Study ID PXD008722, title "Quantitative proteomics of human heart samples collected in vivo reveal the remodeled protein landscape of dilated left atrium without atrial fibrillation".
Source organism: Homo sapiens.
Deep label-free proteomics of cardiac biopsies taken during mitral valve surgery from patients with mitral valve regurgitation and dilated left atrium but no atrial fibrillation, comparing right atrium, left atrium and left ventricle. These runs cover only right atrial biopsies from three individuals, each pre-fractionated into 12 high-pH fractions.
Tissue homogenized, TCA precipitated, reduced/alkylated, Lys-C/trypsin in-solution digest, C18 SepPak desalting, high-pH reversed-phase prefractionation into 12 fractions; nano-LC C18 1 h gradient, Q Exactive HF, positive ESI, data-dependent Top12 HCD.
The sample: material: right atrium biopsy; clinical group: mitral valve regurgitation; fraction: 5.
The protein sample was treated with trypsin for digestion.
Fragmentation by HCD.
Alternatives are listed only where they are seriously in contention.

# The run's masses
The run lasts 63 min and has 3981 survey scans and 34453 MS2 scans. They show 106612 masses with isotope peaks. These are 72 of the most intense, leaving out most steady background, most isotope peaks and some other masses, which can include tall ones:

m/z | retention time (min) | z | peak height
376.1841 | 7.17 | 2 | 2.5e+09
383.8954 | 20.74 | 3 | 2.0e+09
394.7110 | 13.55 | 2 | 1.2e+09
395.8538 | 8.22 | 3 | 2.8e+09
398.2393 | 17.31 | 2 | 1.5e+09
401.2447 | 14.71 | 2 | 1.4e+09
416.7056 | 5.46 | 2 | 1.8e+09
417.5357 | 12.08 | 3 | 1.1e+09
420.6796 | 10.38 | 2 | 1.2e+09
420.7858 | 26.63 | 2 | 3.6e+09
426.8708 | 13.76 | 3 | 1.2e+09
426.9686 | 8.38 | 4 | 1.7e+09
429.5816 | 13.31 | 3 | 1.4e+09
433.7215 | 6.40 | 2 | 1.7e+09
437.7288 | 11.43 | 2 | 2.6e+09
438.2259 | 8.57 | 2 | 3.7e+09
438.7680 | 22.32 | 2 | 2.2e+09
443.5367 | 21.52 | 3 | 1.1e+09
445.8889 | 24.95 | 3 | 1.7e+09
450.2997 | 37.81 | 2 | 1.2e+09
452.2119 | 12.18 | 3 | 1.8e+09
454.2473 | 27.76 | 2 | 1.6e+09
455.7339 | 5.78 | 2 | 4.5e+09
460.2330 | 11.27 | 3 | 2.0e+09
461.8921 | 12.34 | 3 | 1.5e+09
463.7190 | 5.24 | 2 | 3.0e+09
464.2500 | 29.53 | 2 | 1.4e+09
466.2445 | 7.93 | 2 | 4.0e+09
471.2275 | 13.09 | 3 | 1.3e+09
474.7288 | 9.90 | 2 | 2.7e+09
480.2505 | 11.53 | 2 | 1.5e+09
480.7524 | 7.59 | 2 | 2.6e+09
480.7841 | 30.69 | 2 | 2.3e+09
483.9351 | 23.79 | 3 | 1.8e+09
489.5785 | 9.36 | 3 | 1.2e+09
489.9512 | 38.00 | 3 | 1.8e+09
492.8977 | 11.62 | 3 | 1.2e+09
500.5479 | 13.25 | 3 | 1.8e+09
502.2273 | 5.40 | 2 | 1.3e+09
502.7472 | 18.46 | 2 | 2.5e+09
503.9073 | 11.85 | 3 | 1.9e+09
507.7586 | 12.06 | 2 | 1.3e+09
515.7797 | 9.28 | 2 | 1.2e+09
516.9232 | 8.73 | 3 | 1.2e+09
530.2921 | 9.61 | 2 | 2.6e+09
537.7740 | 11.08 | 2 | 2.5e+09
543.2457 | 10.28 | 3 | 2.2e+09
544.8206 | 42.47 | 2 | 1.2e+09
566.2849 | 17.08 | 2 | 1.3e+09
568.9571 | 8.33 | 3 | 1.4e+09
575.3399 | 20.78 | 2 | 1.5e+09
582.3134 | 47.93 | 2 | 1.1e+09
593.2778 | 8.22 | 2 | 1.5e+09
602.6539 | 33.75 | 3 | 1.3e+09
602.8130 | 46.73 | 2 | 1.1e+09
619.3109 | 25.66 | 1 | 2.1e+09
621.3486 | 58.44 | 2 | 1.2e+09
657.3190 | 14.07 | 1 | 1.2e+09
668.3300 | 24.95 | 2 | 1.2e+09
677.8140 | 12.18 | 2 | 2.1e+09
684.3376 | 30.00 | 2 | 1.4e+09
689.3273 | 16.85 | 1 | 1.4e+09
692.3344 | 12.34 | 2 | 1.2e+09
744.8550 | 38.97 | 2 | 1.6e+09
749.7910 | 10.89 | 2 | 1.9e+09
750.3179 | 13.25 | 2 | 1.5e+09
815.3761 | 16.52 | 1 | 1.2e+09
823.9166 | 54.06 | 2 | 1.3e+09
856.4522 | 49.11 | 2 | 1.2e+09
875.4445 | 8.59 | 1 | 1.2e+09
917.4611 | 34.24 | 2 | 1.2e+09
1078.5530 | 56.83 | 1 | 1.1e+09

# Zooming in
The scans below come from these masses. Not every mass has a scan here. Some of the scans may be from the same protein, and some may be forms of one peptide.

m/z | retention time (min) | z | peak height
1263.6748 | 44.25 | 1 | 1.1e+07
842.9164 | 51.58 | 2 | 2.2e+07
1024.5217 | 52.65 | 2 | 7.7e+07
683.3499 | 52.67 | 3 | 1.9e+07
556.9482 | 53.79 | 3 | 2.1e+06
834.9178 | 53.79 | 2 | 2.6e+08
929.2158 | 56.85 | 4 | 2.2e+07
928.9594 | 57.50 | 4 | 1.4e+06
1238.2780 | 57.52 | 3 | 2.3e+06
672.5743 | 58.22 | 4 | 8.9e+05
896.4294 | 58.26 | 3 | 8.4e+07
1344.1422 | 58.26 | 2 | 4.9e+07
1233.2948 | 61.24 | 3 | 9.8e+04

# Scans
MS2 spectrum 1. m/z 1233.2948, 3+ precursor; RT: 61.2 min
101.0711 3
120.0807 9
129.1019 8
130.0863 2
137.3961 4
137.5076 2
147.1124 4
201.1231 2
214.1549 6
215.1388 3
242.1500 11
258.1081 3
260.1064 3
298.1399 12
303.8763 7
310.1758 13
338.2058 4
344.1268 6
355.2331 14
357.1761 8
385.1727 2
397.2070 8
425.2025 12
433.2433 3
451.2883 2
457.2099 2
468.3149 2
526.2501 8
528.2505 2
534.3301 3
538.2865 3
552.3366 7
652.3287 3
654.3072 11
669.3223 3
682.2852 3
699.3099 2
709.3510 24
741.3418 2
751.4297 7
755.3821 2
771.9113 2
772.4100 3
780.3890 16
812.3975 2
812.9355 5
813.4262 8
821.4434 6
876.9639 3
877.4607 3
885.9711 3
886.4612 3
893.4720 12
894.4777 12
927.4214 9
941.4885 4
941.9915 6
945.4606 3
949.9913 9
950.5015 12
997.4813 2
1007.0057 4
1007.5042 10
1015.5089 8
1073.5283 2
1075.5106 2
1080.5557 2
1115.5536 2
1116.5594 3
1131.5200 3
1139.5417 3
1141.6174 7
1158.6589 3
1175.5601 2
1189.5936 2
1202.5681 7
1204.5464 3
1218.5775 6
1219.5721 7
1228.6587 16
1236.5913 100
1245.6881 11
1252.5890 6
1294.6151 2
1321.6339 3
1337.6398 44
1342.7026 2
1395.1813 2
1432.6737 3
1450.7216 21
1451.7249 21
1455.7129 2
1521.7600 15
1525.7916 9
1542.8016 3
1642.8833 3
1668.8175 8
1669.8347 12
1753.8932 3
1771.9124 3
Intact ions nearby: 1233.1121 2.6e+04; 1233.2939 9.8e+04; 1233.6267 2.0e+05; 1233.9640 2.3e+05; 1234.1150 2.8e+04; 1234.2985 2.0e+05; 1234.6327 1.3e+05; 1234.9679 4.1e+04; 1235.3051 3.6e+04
Possible peptides: {"QLLLTQADKFSPAEVEQMFALTPMDLAGNIDYK": "high, 99%"}
What each peak is: {"y1": 147.1124, "y2": 310.1758, "y3": 425.2025, "y4": 538.2865, "y5": 652.3287, "y6": 709.3510, "y7": 780.3890, "y8": 893.4720, "y10": 1139.5417, "y11": 1236.5913, "y12": 1337.6398, "y12++": 669.3223, "y13": 1450.7216, "y14": 1521.7600, "y15": 1668.8175, "b2": 242.1500, "b3": 355.2331, "b4": 468.3149, "b10": 1158.6589, "b11": 1245.6881, "b14": 1542.8016, "b14++": 771.9113, "b15++": 821.4434, "b16++": 885.9711, "b17++": 949.9913, "b18++": 1015.5089, "y1-H2O": 129.1019, "y1-NH3": 130.0863, "y11-H2O": 1218.5775, "y11-NH3": 1219.5721, "b3-NH3": 338.2058, "b4-NH3": 451.2883, "b5-NH3": 552.3366, "b7-NH3": 751.4297, "b10-NH3": 1141.6174, "b11-NH3": 1228.6587, "b14-NH3": 1525.7916, "b15-NH3++": 812.9355, "b16-NH3": 1753.8932, "b16-H2O++": 876.9639, "b16-NH3++": 877.4607, "b17-NH3++": 941.4885, "b18-NH3++": 1007.0057, "b20-H2O++": 1115.5536, "a1": 101.0711, "a2": 214.1549, "internal LT": 215.1388, "internal EQ": 258.1081, "internal QM": 260.1064, "internal PAE": 298.1399, "internal PMD": 344.1268, "internal VEQ": 357.1761, "internal SPAE": 385.1727, "internal PAEV": 397.2070, "internal FALT": 433.2433, "internal PMDL": 457.2099, "internal PAEVE": 526.2501, "internal PMDLA": 528.2505, "internal PAEVEQ": 654.3072, "imm. F": 120.0807, "b14++ isotope": 772.4100, "y8 isotope": 894.4777, "b17-NH3++ isotope": 941.9915, "b17++ isotope": 950.5015, "y13 isotope": 1451.7249, "y15 isotope": 1669.8347}

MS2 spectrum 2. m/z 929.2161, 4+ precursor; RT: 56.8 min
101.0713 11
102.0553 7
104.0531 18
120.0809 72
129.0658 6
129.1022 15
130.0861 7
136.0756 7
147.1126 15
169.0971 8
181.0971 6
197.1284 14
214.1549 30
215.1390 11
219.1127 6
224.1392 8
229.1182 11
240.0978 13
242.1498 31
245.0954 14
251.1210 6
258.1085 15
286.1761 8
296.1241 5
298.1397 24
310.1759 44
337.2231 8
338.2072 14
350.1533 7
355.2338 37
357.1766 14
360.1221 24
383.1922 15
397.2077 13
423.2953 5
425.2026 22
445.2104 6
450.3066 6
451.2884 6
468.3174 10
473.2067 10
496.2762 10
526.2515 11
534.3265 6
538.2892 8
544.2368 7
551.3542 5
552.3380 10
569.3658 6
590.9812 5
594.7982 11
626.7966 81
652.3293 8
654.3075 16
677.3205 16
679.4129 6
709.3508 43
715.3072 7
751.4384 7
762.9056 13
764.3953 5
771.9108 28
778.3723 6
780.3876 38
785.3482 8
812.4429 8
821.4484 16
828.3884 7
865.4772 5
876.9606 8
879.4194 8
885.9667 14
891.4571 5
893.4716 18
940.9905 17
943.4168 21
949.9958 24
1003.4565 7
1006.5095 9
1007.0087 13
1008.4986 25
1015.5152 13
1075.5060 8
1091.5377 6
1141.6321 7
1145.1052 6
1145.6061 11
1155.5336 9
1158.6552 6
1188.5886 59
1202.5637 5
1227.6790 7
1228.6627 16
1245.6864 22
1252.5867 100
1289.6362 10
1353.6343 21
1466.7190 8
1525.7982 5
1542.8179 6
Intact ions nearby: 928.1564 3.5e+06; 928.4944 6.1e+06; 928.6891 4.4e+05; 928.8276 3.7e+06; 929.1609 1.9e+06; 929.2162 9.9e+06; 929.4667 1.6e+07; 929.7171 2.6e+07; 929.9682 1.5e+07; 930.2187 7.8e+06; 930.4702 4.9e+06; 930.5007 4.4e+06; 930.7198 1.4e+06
Relative to scan 1, this peptide measures about 15.97 Da heavier. Shared peaks include that scan's y1, y2, y3, y4, y5, y6, y7 and y8. Moved by the same mass, divided by the ion's charge: scan 1's y10 to 1155.5336, y11 to 1252.5867, y12 to 1353.6343, y12++ to 677.3205, y13 to 1466.7190.
Possible peptides: {"QLLLTQADKFSPAEVEQMFALTPM[+15.9949]DLAGNIDYK": "high, 99%"}
What each peak is: {"y1": 147.1126, "y2": 310.1759, "y3": 425.2026, "y4": 538.2892, "y5": 652.3293, "y6": 709.3508, "y7": 780.3876, "y8": 893.4716, "y9": 1008.4986, "y10": 1155.5336, "y11": 1252.5867, "y11++": 626.7966, "y12": 1353.6343, "y12++": 677.3205, "y13": 1466.7190, "b2": 242.1498, "b3": 355.2338, "b4": 468.3174, "b5": 569.3658, "b10": 1158.6552, "b11": 1245.6864, "b14": 1542.8179, "b14++": 771.9108, "b15++": 821.4484, "b16++": 885.9667, "b17++": 949.9958, "b18++": 1015.5152, "y1-H2O": 129.1022, "y1-NH3": 130.0861, "y10-CH4SO": 1091.5377, "y11-CH4SO": 1188.5886, "y11-CH4SO++": 594.7982, "y12-CH4SO": 1289.6362, "b2-H2O": 224.1392, "b3-H2O": 337.2231, "b3-NH3": 338.2072, "b4-H2O": 450.3066, "b4-NH3": 451.2884, "b5-H2O": 551.3542, "b5-NH3": 552.3380, "b6-H2O": 679.4129, "b7-NH3": 751.4384, "b8-H2O": 865.4772, "b10-NH3": 1141.6321, "b11-H2O": 1227.6790, "b11-NH3": 1228.6627, "b14-NH3": 1525.7982, "b14-H2O++": 762.9056, "b15-H2O++": 812.4429, "b16-H2O++": 876.9606, "b17-H2O++": 940.9905, "b18-H2O++": 1006.5095, "b18-NH3++": 1007.0087, "a1": 101.0713, "a2": 214.1549, "internal AG": 129.0658, "internal PA": 169.0971, "internal LT-H2O": 197.1284, "internal LT": 215.1390, "internal FA": 219.1127, "internal EV": 229.1182, "internal EQ-H2O": 240.0978, "internal PM[+15.9949]": 245.0954, "internal EQ": 258.1085, "internal ALT": 286.1761, "internal PAE": 298.1397, "internal MFA": 350.1533, "internal VEQ": 357.1766, "internal PM[+15.9949]D": 360.1221, "internal PAEV": 397.2077, "internal PM[+15.9949]DL": 473.2067, "internal PAEVE": 526.2515, "internal PAEVEQ": 654.3075, "imm. E": 102.0553, "imm. M": 104.0531, "imm. F": 120.0809, "imm. Y": 136.0756}

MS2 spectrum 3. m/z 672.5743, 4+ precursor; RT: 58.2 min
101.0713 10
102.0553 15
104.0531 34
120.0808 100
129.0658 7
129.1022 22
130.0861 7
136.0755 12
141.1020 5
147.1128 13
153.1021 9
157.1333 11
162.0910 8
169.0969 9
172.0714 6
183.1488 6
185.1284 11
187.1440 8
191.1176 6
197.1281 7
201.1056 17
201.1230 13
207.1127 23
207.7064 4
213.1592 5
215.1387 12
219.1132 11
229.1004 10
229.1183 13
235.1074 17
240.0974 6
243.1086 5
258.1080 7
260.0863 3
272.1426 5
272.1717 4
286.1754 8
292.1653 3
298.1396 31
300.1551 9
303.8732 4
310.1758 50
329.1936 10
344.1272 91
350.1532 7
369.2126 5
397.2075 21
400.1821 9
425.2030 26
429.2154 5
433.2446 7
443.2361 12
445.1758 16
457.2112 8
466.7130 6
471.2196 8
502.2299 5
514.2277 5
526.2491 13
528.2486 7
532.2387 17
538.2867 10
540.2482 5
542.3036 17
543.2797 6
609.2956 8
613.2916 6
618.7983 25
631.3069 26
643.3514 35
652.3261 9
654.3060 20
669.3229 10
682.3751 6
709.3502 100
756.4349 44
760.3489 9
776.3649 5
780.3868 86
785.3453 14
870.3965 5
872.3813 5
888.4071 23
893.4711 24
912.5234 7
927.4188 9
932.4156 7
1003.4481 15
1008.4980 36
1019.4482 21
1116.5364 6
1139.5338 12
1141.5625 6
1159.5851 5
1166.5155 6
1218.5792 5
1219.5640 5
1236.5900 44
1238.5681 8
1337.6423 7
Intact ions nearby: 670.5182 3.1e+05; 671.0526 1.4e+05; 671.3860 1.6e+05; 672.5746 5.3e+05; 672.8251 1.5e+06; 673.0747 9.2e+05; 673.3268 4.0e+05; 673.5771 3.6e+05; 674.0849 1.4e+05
Against scan 1, this peptide measures about 1010.59 Da lighter. The peaks in common include scan 1's y5, y6, y7, y8, y10, y11, y12 and y12++.
Possible peptides: {"FSPAEVEQMFALTPMDLAGNIDYK": "high, 99%"}
What each peak is: {"y1": 147.1128, "y2": 310.1758, "y3": 425.2030, "y4": 538.2867, "y5": 652.3261, "y6": 709.3502, "y7": 780.3868, "y8": 893.4711, "y9": 1008.4980, "y10": 1139.5338, "y11": 1236.5900, "y11++": 618.7983, "y12": 1337.6423, "y12++": 669.3229, "b2": 235.1074, "b5": 532.2387, "b6": 631.3069, "b7": 760.3489, "b8": 888.4071, "b9": 1019.4482, "b10": 1166.5155, "y1-H2O": 129.1022, "y1-NH3": 130.0861, "y2-H2O": 292.1653, "y11-H2O": 1218.5792, "b5-H2O": 514.2277, "b6-H2O": 613.2916, "b8-H2O": 870.3965, "a2": 207.1127, "internal AG": 129.0658, "internal PA-CO": 141.1020, "internal AL-CO": 157.1333, "internal PA": 169.0969, "internal GN": 172.0714, "internal AL": 185.1284, "internal LT-CO": 187.1440, "internal FA-CO": 191.1176, "internal LT-H2O": 197.1281, "internal PM-CO": 201.1056, "internal EV-CO": 201.1230, "internal LT": 215.1387, "internal FA": 219.1132, "internal PM": 229.1004, "internal EV": 229.1183, "internal EQ-H2O": 240.0974, "internal AGN": 243.1086, "internal EQ": 258.1080, "internal ALT": 286.1754, "internal PAE": 298.1396, "internal AEV": 300.1551, "internal PMD": 344.1272, "internal MFA": 350.1532, "internal PAEV": 397.2075, "internal GNID": 400.1821, "internal FALT": 433.2446, "internal TPMD": 445.1758, "internal PMDL": 457.2112, "internal PAEVE": 526.2491, "internal PMDLA": 528.2486, "internal PAEVEQ": 654.3060, "imm. Q": 101.0713, "imm. E": 102.0553, "imm. M": 104.0531, "imm. F": 120.0808, "imm. Y": 136.0755}

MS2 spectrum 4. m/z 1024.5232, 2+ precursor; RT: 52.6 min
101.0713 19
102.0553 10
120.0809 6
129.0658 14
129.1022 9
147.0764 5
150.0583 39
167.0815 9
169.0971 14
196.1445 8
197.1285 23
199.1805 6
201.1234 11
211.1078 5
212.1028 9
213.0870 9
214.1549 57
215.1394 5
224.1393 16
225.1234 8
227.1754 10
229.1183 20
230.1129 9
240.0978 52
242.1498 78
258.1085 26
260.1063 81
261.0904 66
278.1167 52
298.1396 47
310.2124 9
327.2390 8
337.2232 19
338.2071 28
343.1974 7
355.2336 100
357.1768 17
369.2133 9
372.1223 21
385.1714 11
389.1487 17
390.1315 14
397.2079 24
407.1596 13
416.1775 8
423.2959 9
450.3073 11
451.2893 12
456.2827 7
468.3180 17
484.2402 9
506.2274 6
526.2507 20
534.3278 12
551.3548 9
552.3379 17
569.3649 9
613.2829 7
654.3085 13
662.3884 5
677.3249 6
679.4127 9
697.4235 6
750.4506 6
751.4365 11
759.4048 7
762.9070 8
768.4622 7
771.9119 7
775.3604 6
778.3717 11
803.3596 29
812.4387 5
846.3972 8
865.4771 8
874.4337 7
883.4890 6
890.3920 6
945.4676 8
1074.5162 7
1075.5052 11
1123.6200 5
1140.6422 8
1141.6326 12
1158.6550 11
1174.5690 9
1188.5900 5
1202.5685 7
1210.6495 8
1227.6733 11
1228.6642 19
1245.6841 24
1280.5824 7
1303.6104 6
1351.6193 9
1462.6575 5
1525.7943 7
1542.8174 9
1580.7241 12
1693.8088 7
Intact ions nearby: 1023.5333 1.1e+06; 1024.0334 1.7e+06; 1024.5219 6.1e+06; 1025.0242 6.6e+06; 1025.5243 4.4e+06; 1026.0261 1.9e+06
Relative to scan 1, this peptide measures about 1649.83 Da lighter. The peaks in common include scan 1's b2, b3, b4, b10, b11, b14 and b14++.
Possible peptides: {"QLLLTQADKFSPAEVEQM": "high, 99%"}
What each peak is: {"y1": 150.0583, "y2": 278.1167, "y3": 407.1596, "y4": 506.2274, "y7": 803.3596, "y8": 890.3920, "y11": 1280.5824, "y12": 1351.6193, "y14": 1580.7241, "y15": 1693.8088, "b2": 242.1498, "b3": 355.2336, "b4": 468.3180, "b5": 569.3649, "b6": 697.4235, "b7": 768.4622, "b8": 883.4890, "b10": 1158.6550, "b11": 1245.6841, "b14": 1542.8174, "b14++": 771.9119, "y2-H2O": 260.1063, "y2-NH3": 261.0904, "y3-H2O": 389.1487, "y3-NH3": 390.1315, "y13-NH3": 1462.6575, "b2-H2O": 224.1393, "b2-NH3": 225.1234, "b3-H2O": 337.2232, "b3-NH3": 338.2071, "b4-H2O": 450.3073, "b4-NH3": 451.2893, "b5-H2O": 551.3548, "b5-NH3": 552.3379, "b6-H2O": 679.4127, "b7-H2O": 750.4506, "b7-NH3": 751.4365, "b8-H2O": 865.4771, "b10-H2O": 1140.6422, "b10-NH3": 1141.6326, "b11-H2O": 1227.6733, "b11-NH3": 1228.6642, "b14-NH3": 1525.7943, "b14-H2O++": 762.9070, "b15-H2O++": 812.4387, "a1": 101.0713, "a2": 214.1549, "a3": 327.2390, "internal PA": 169.0971, "internal LT-H2O": 197.1285, "internal LL-CO": 199.1805, "internal EV-CO": 201.1234, "internal EV-H2O": 211.1078, "internal TQ-H2O": 212.1028, "internal LT": 215.1394, "internal LL": 227.1754, "internal EV": 229.1183, "internal TQ": 230.1129, "internal EQ-H2O": 240.0978, "internal EQ": 258.1085, "internal PAE": 298.1396, "internal LTQ": 343.1974, "internal VEQ": 357.1768, "internal SPAE": 385.1714, "internal PAEV": 397.2079, "internal TQAD": 416.1775, "internal LLTQ": 456.2827, "internal PAEVE": 526.2507, "internal PAEVEQ": 654.3085, "imm. E": 102.0553, "imm. F": 120.0809}

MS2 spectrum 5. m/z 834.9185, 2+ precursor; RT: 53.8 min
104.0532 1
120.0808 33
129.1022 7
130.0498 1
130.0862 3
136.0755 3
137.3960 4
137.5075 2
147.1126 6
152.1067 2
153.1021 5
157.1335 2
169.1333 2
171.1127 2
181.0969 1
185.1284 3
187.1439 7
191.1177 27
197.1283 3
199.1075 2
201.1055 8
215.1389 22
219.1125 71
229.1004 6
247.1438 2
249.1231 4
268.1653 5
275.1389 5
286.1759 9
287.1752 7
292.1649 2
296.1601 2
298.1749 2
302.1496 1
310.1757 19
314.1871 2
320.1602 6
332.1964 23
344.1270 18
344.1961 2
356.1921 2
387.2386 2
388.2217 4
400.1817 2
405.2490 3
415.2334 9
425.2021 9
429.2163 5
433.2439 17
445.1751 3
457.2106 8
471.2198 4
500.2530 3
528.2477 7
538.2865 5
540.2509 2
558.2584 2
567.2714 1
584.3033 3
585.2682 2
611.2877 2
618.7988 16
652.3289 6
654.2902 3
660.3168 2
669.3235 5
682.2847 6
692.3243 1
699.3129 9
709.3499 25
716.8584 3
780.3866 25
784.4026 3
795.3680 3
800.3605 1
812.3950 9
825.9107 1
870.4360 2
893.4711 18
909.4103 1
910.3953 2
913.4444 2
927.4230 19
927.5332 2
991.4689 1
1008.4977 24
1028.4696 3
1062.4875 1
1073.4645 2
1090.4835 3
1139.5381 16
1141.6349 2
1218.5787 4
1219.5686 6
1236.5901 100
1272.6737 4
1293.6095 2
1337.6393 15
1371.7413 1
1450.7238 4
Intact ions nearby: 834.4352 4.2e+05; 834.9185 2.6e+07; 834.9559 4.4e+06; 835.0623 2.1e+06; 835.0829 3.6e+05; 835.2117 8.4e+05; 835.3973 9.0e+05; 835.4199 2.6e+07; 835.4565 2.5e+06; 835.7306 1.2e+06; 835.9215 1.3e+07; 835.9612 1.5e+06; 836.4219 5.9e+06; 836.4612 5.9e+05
Against scan 3, the neutral mass is about 1018.45 Da lighter. Shared peaks include that scan's y7, y8, y9, y10, y11, y11++, y12 and y12++.
Possible peptides: {"FALTPMDLAGNIDYK": "high, 99%"}
What each peak is: {"y1": 147.1126, "y2": 310.1757, "y3": 425.2021, "y4": 538.2865, "y5": 652.3289, "y6": 709.3499, "y7": 780.3866, "y8": 893.4711, "y9": 1008.4977, "y10": 1139.5381, "y11": 1236.5901, "y11++": 618.7988, "y12": 1337.6393, "y12++": 669.3235, "y13": 1450.7238, "b2": 219.1125, "b3": 332.1964, "b4": 433.2439, "y1-H2O": 129.1022, "y1-NH3": 130.0862, "y2-H2O": 292.1649, "y6-NH3": 692.3243, "y9-NH3": 991.4689, "y11-H2O": 1218.5787, "y11-NH3": 1219.5686, "y12-H2O++": 660.3168, "y13-H2O++": 716.8584, "b3-H2O": 314.1871, "b4-H2O": 415.2334, "a2": 191.1177, "a4": 405.2490, "precursor-H2O++": 825.9107, "internal AL-CO": 157.1335, "internal TP-CO": 171.1127, "internal TP-H2O": 181.0969, "internal AL": 185.1284, "internal LT-CO": 187.1439, "internal LT-H2O": 197.1283, "internal TP": 199.1075, "internal PM-CO": 201.1055, "internal LT": 215.1389, "internal PM": 229.1004, "internal ALT-H2O": 268.1653, "internal ALT": 286.1759, "internal PMD": 344.1270, "internal LAGN": 356.1921, "internal GNID": 400.1817, "internal TPMD": 445.1751, "internal PMDL": 457.2106, "internal PMDLA": 528.2477, "internal PMDLAG": 585.2682, "imm. M": 104.0532, "imm. F": 120.0808, "imm. Y": 136.0755}

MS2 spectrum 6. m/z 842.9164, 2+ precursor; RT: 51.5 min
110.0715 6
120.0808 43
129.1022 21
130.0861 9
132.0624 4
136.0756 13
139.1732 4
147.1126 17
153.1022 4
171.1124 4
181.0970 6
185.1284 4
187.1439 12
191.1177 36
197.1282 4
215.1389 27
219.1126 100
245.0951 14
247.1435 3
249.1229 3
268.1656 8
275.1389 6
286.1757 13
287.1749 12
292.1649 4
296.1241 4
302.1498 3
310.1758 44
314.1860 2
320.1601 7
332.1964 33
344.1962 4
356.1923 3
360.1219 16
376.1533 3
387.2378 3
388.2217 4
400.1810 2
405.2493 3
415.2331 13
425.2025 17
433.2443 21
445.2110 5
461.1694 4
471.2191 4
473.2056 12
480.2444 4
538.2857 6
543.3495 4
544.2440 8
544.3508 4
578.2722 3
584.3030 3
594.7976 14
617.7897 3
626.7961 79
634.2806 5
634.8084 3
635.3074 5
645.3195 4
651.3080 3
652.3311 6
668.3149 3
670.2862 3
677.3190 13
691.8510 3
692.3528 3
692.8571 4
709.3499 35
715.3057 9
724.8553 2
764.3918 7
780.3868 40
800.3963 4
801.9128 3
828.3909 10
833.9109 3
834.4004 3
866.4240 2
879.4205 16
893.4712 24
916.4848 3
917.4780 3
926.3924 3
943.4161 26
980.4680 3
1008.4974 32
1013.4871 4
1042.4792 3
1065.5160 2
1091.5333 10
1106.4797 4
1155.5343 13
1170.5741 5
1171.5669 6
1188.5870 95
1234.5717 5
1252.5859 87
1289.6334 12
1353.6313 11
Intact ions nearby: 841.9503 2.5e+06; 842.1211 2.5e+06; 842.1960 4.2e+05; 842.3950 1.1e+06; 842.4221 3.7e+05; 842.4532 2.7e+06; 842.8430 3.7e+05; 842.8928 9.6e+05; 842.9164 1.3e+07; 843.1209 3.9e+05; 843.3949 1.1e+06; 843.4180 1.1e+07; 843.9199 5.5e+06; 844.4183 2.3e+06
Against scan 5, this peptide measures about 16.00 Da heavier. Recurring here: that scan's y2, y3, y4, y5, y6, y7, y8 and y9. Shifted by that mass, divided by the ion's charge: scan 5's y10 to 1155.5343, y11 to 1252.5859, y11++ to 626.7961, y12 to 1353.6313, y12++ to 677.3190.
Possible peptides: {"FALTPM[+15.9949]DLAGNIDYK": "high, 99%"}
What each peak is: {"y1": 147.1126, "y2": 310.1758, "y3": 425.2025, "y4": 538.2857, "y5": 652.3311, "y6": 709.3499, "y7": 780.3868, "y8": 893.4712, "y9": 1008.4974, "y10": 1155.5343, "y10++": 578.2722, "y11": 1252.5859, "y11++": 626.7961, "y12": 1353.6313, "y12++": 677.3190, "b2": 219.1126, "b3": 332.1964, "b4": 433.2443, "y1-H2O": 129.1022, "y1-NH3": 130.0861, "y2-H2O": 292.1649, "y5-NH3": 635.3074, "y10-CH4SO": 1091.5333, "y11-CH4SO": 1188.5870, "y11-H2O": 1234.5717, "y11-CH4SO++": 594.7976, "y11-H2O++": 617.7897, "y12-CH4SO": 1289.6334, "y12-CH4SO++": 645.3195, "y12-H2O++": 668.3149, "y13-H2O++": 724.8553, "b3-H2O": 314.1860, "b4-H2O": 415.2331, "a2": 191.1177, "a4": 405.2493, "precursor-H2O++": 833.9109, "precursor-NH3++": 834.4004, "internal AL": 185.1284, "internal LT-CO": 187.1439, "internal LT-H2O": 197.1282, "internal LT": 215.1389, "internal PM[+15.9949]": 245.0951, "internal ALT-H2O": 268.1656, "internal ALT": 286.1757, "internal LAGN": 356.1923, "internal PM[+15.9949]D": 360.1219, "internal M[+15.9949]DL": 376.1533, "internal GNID": 400.1810, "internal TPM[+15.9949]D": 461.1694, "internal PM[+15.9949]DL": 473.2056, "internal PM[+15.9949]DLA": 544.2440, "imm. F": 120.0808, "imm. Y": 136.0756}

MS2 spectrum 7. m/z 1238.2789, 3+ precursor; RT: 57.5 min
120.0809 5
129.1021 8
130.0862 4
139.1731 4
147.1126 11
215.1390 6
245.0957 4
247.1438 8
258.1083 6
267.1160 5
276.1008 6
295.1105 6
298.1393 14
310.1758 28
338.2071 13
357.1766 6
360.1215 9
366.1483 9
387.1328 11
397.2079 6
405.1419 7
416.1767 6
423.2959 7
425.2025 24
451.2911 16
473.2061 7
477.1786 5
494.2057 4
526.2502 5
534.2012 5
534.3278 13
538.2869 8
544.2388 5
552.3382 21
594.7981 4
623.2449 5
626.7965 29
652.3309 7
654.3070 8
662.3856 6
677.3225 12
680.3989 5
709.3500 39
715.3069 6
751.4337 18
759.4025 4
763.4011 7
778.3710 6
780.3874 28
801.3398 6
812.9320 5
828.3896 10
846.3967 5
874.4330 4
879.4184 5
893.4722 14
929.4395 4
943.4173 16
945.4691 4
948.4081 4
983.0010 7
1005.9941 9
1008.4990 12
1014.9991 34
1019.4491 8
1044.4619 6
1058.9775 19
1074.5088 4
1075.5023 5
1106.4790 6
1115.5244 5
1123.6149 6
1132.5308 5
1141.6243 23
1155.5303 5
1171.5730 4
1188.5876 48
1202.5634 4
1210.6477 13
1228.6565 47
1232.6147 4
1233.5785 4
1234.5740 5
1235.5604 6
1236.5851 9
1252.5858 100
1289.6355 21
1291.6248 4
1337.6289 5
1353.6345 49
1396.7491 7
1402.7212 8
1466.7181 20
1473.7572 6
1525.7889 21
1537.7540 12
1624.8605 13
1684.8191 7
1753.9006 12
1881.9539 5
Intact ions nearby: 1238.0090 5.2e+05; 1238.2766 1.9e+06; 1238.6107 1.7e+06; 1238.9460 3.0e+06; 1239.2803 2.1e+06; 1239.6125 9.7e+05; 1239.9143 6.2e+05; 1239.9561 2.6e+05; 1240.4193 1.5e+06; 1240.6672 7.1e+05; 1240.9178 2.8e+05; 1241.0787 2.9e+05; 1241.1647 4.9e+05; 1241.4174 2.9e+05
Against scan 2, the neutral mass is about 1.02 Da lighter. The peaks in common include scan 2's y8, y9, y10, y11, y11++, y12, y12++ and y13. Moved by the same mass, divided by the ion's charge: that scan's b18++ to 1014.9991.
Possible peptides: {"[-17.0265]-QLLLTQADKFSPAEVEQM[+15.9949]FALTPM[+15.9949]DLAGNIDYK": "high, 99%"}
What each peak is: {"y1": 147.1126, "y2": 310.1758, "y3": 425.2025, "y4": 538.2869, "y5": 652.3309, "y6": 709.3500, "y7": 780.3874, "y8": 893.4722, "y9": 1008.4990, "y10": 1155.5303, "y11": 1252.5858, "y11++": 626.7965, "y12": 1353.6345, "y12++": 677.3225, "y13": 1466.7181, "y14": 1537.7540, "y15": 1684.8191, "b3": 338.2071, "b4": 451.2911, "b5": 552.3382, "b6": 680.3989, "b7": 751.4337, "b10": 1141.6243, "b11": 1228.6565, "b13": 1396.7491, "b14": 1525.7889, "b14++": 763.4011, "b15": 1624.8605, "b15++": 812.9320, "b16": 1753.9006, "b17": 1881.9539, "b18++": 1014.9991, "y1-H2O": 129.1021, "y1-NH3": 130.0862, "y11-CH4SO": 1188.5876, "y11-H2O": 1234.5740, "y11-NH3": 1235.5604, "y11-CH4SO++": 594.7981, "y12-CH4SO": 1289.6355, "y13-CH4SO": 1402.7212, "y14-CH4SO": 1473.7572, "b5-H2O": 534.3278, "b6-H2O": 662.3856, "b10-H2O": 1123.6149, "b11-H2O": 1210.6477, "b18-H2O++": 1005.9941, "a4": 423.2959, "internal LT": 215.1390, "internal PM[+15.9949]": 245.0957, "internal EQ": 258.1083, "internal M[+15.9949]F-CO": 267.1160, "internal QM[+15.9949]": 276.1008, "internal M[+15.9949]F": 295.1105, "internal PAE": 298.1393, "internal VEQ": 357.1766, "internal PM[+15.9949]D": 360.1215, "internal M[+15.9949]FA": 366.1483, "internal EQM[+15.9949]-H2O": 387.1328, "internal PAEV": 397.2079, "internal EQM[+15.9949]": 405.1419, "internal TQAD": 416.1767, "internal PM[+15.9949]DL": 473.2061, "internal QM[+15.9949]FA": 494.2057, "internal PAEVE": 526.2502, "internal PAEVEQ": 654.3070, "imm. F": 120.0809}

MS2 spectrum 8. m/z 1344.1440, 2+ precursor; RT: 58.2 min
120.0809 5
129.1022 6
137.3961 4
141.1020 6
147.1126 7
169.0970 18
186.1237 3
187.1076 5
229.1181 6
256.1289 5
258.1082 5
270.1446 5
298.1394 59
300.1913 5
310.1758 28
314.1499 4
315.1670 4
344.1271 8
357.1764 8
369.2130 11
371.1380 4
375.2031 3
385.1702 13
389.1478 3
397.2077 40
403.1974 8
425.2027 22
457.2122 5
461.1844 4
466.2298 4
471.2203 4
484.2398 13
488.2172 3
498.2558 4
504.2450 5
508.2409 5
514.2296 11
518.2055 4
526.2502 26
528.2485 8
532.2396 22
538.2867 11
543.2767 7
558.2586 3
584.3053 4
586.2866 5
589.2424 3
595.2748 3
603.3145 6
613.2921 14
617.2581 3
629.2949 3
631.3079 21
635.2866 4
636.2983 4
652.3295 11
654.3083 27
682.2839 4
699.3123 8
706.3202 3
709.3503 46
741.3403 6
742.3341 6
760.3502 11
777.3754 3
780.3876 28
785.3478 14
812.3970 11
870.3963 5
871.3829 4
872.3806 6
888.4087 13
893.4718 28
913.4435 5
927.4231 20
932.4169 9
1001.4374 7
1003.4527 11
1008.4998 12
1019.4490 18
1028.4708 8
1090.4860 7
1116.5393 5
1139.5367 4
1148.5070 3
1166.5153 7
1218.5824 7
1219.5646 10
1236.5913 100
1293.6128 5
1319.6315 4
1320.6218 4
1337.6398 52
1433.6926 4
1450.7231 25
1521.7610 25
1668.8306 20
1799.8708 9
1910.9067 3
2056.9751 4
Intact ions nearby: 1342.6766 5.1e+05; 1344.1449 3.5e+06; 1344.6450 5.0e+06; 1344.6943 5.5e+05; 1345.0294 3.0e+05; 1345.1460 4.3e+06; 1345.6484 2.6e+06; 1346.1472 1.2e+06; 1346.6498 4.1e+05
The same neutral mass as scan 3, in a different charge state and at about the same time. The peaks in common include scan 3's y5, y6, y7, y8, y9, y10, y11 and y12.
Possible peptides: {"FSPAEVEQMFALTPMDLAGNIDYK": "high, 99%"}
What each peak is: {"y1": 147.1126, "y2": 310.1758, "y3": 425.2027, "y4": 538.2867, "y5": 652.3295, "y6": 709.3503, "y7": 780.3876, "y8": 893.4718, "y9": 1008.4998, "y10": 1139.5367, "y11": 1236.5913, "y12": 1337.6398, "y13": 1450.7231, "y14": 1521.7610, "y15": 1668.8306, "y16": 1799.8708, "y18": 2056.9751, "b4": 403.1974, "b5": 532.2396, "b6": 631.3079, "b7": 760.3502, "b8": 888.4087, "b9": 1019.4490, "b10": 1166.5153, "y1-H2O": 129.1022, "y11-H2O": 1218.5824, "y12-H2O": 1319.6315, "y12-NH3": 1320.6218, "y17-NH3": 1910.9067, "b3-H2O": 314.1499, "b5-H2O": 514.2296, "b6-H2O": 613.2921, "b7-H2O": 742.3341, "b8-H2O": 870.3963, "b8-NH3": 871.3829, "b9-H2O": 1001.4374, "b10-H2O": 1148.5070, "a4": 375.2031, "a5": 504.2450, "a6": 603.3145, "internal PA-CO": 141.1020, "internal PA": 169.0970, "internal EV": 229.1181, "internal SPA": 256.1289, "internal EQ": 258.1082, "internal PAE": 298.1394, "internal PMD": 344.1271, "internal VEQ": 357.1764, "internal EQM-H2O": 371.1380, "internal SPAE": 385.1702, "internal EQM": 389.1478, "internal PAEV": 397.2077, "internal PMDL": 457.2122, "internal VEQM": 488.2172, "internal PAEVE": 526.2502, "internal PMDLA": 528.2485, "internal PAEVEQ": 654.3083, "imm. F": 120.0809}

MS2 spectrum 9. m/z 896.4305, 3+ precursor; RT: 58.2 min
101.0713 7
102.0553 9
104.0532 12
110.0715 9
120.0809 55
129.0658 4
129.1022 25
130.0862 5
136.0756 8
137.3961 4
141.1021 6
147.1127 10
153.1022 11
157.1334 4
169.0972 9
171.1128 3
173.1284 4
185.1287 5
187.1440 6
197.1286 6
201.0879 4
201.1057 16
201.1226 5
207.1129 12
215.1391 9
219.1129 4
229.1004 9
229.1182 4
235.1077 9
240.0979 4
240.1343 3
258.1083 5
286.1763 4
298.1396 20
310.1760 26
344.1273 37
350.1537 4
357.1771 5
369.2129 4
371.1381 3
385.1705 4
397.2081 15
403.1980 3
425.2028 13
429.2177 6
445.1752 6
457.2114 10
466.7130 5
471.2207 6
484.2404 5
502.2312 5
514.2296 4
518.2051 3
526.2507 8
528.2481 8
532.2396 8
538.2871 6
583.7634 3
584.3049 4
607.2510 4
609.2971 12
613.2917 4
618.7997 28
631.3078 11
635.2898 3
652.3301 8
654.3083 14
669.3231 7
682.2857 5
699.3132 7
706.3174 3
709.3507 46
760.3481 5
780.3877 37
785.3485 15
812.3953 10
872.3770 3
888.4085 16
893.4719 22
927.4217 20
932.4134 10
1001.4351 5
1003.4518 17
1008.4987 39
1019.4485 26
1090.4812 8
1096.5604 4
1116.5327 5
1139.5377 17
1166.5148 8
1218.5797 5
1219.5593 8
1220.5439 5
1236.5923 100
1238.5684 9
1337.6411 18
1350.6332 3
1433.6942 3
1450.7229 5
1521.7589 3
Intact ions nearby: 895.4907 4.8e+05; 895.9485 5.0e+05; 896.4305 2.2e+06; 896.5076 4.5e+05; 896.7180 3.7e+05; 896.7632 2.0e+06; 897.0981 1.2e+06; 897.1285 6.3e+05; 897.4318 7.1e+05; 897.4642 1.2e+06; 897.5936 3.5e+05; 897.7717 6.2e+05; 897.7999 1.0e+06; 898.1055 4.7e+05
Same neutral mass as scan 3, in a different charge state and at about the same time. Shared peaks include scan 3's y7, y8, y9, y10, y11, y11++, y12 and y12++.
Possible peptides: {"FSPAEVEQMFALTPMDLAGNIDYK": "high, 99%"}
What each peak is: {"y1": 147.1127, "y2": 310.1760, "y3": 425.2028, "y4": 538.2871, "y5": 652.3301, "y6": 709.3507, "y7": 780.3877, "y8": 893.4719, "y9": 1008.4987, "y10": 1139.5377, "y11": 1236.5923, "y11++": 618.7997, "y12": 1337.6411, "y12++": 669.3231, "y13": 1450.7229, "y14": 1521.7589, "b2": 235.1077, "b4": 403.1980, "b5": 532.2396, "b6": 631.3078, "b7": 760.3481, "b8": 888.4085, "b9": 1019.4485, "b10": 1166.5148, "b12": 1350.6332, "y1-H2O": 129.1022, "y1-NH3": 130.0862, "y11-H2O": 1218.5797, "b5-H2O": 514.2296, "b6-H2O": 613.2917, "b9-H2O": 1001.4351, "a2": 207.1129, "internal AG": 129.0658, "internal PA-CO": 141.1021, "internal AL-CO": 157.1334, "internal PA": 169.0972, "internal AL": 185.1287, "internal LT-CO": 187.1440, "internal LT-H2O": 197.1286, "internal AE": 201.0879, "internal PM-CO": 201.1057, "internal EV-CO": 201.1226, "internal LT": 215.1391, "internal FA": 219.1129, "internal PM": 229.1004, "internal EV": 229.1182, "internal EQ-H2O": 240.0979, "internal EQ": 258.1083, "internal ALT": 286.1763, "internal PAE": 298.1396, "internal PMD": 344.1273, "internal MFA": 350.1537, "internal VEQ": 357.1771, "internal SPAE": 385.1705, "internal PAEV": 397.2081, "internal TPMD": 445.1752, "internal PMDL": 457.2114, "internal PAEVE": 526.2507, "internal PMDLA": 528.2481, "internal PAEVEQ": 654.3083, "imm. Q": 101.0713, "imm. E": 102.0553, "imm. M": 104.0532, "imm. F": 120.0809, "imm. Y": 136.0756}

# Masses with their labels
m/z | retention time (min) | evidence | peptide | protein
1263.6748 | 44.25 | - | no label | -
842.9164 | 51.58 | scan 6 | FALTPM[+15.9949]DLAGNIDYK | MYL7
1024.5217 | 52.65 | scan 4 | QLLLTQADKFSPAEVEQM | MYL7
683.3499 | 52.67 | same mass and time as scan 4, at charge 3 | QLLLTQADKFSPAEVEQM | MYL7
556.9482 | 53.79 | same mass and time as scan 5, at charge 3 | FALTPMDLAGNIDYK | MYL7
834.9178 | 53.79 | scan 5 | FALTPMDLAGNIDYK | MYL7
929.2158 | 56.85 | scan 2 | QLLLTQADKFSPAEVEQMFALTPM[+15.9949]DLAGNIDYK | MYL7
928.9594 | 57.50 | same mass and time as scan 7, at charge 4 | [-17.0265]-QLLLTQADKFSPAEVEQM[+15.9949]FALTPM[+15.9949]DLAGNIDYK | MYL7
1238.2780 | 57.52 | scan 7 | [-17.0265]-QLLLTQADKFSPAEVEQM[+15.9949]FALTPM[+15.9949]DLAGNIDYK | MYL7
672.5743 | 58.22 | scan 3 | FSPAEVEQMFALTPMDLAGNIDYK | MYL7
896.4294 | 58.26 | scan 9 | FSPAEVEQMFALTPMDLAGNIDYK | MYL7
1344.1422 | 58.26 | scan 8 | FSPAEVEQMFALTPMDLAGNIDYK | MYL7
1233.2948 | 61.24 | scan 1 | QLLLTQADKFSPAEVEQMFALTPMDLAGNIDYK | MYL7

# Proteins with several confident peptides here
- Scans 1, 2, 3, 4, 5, 6, 7, 8 and 9: 4 peptides of Myosin regulatory light chain 2, atrial isoform (MYL7, Q01449). These scans cover residues 129-161 of its 175 residues.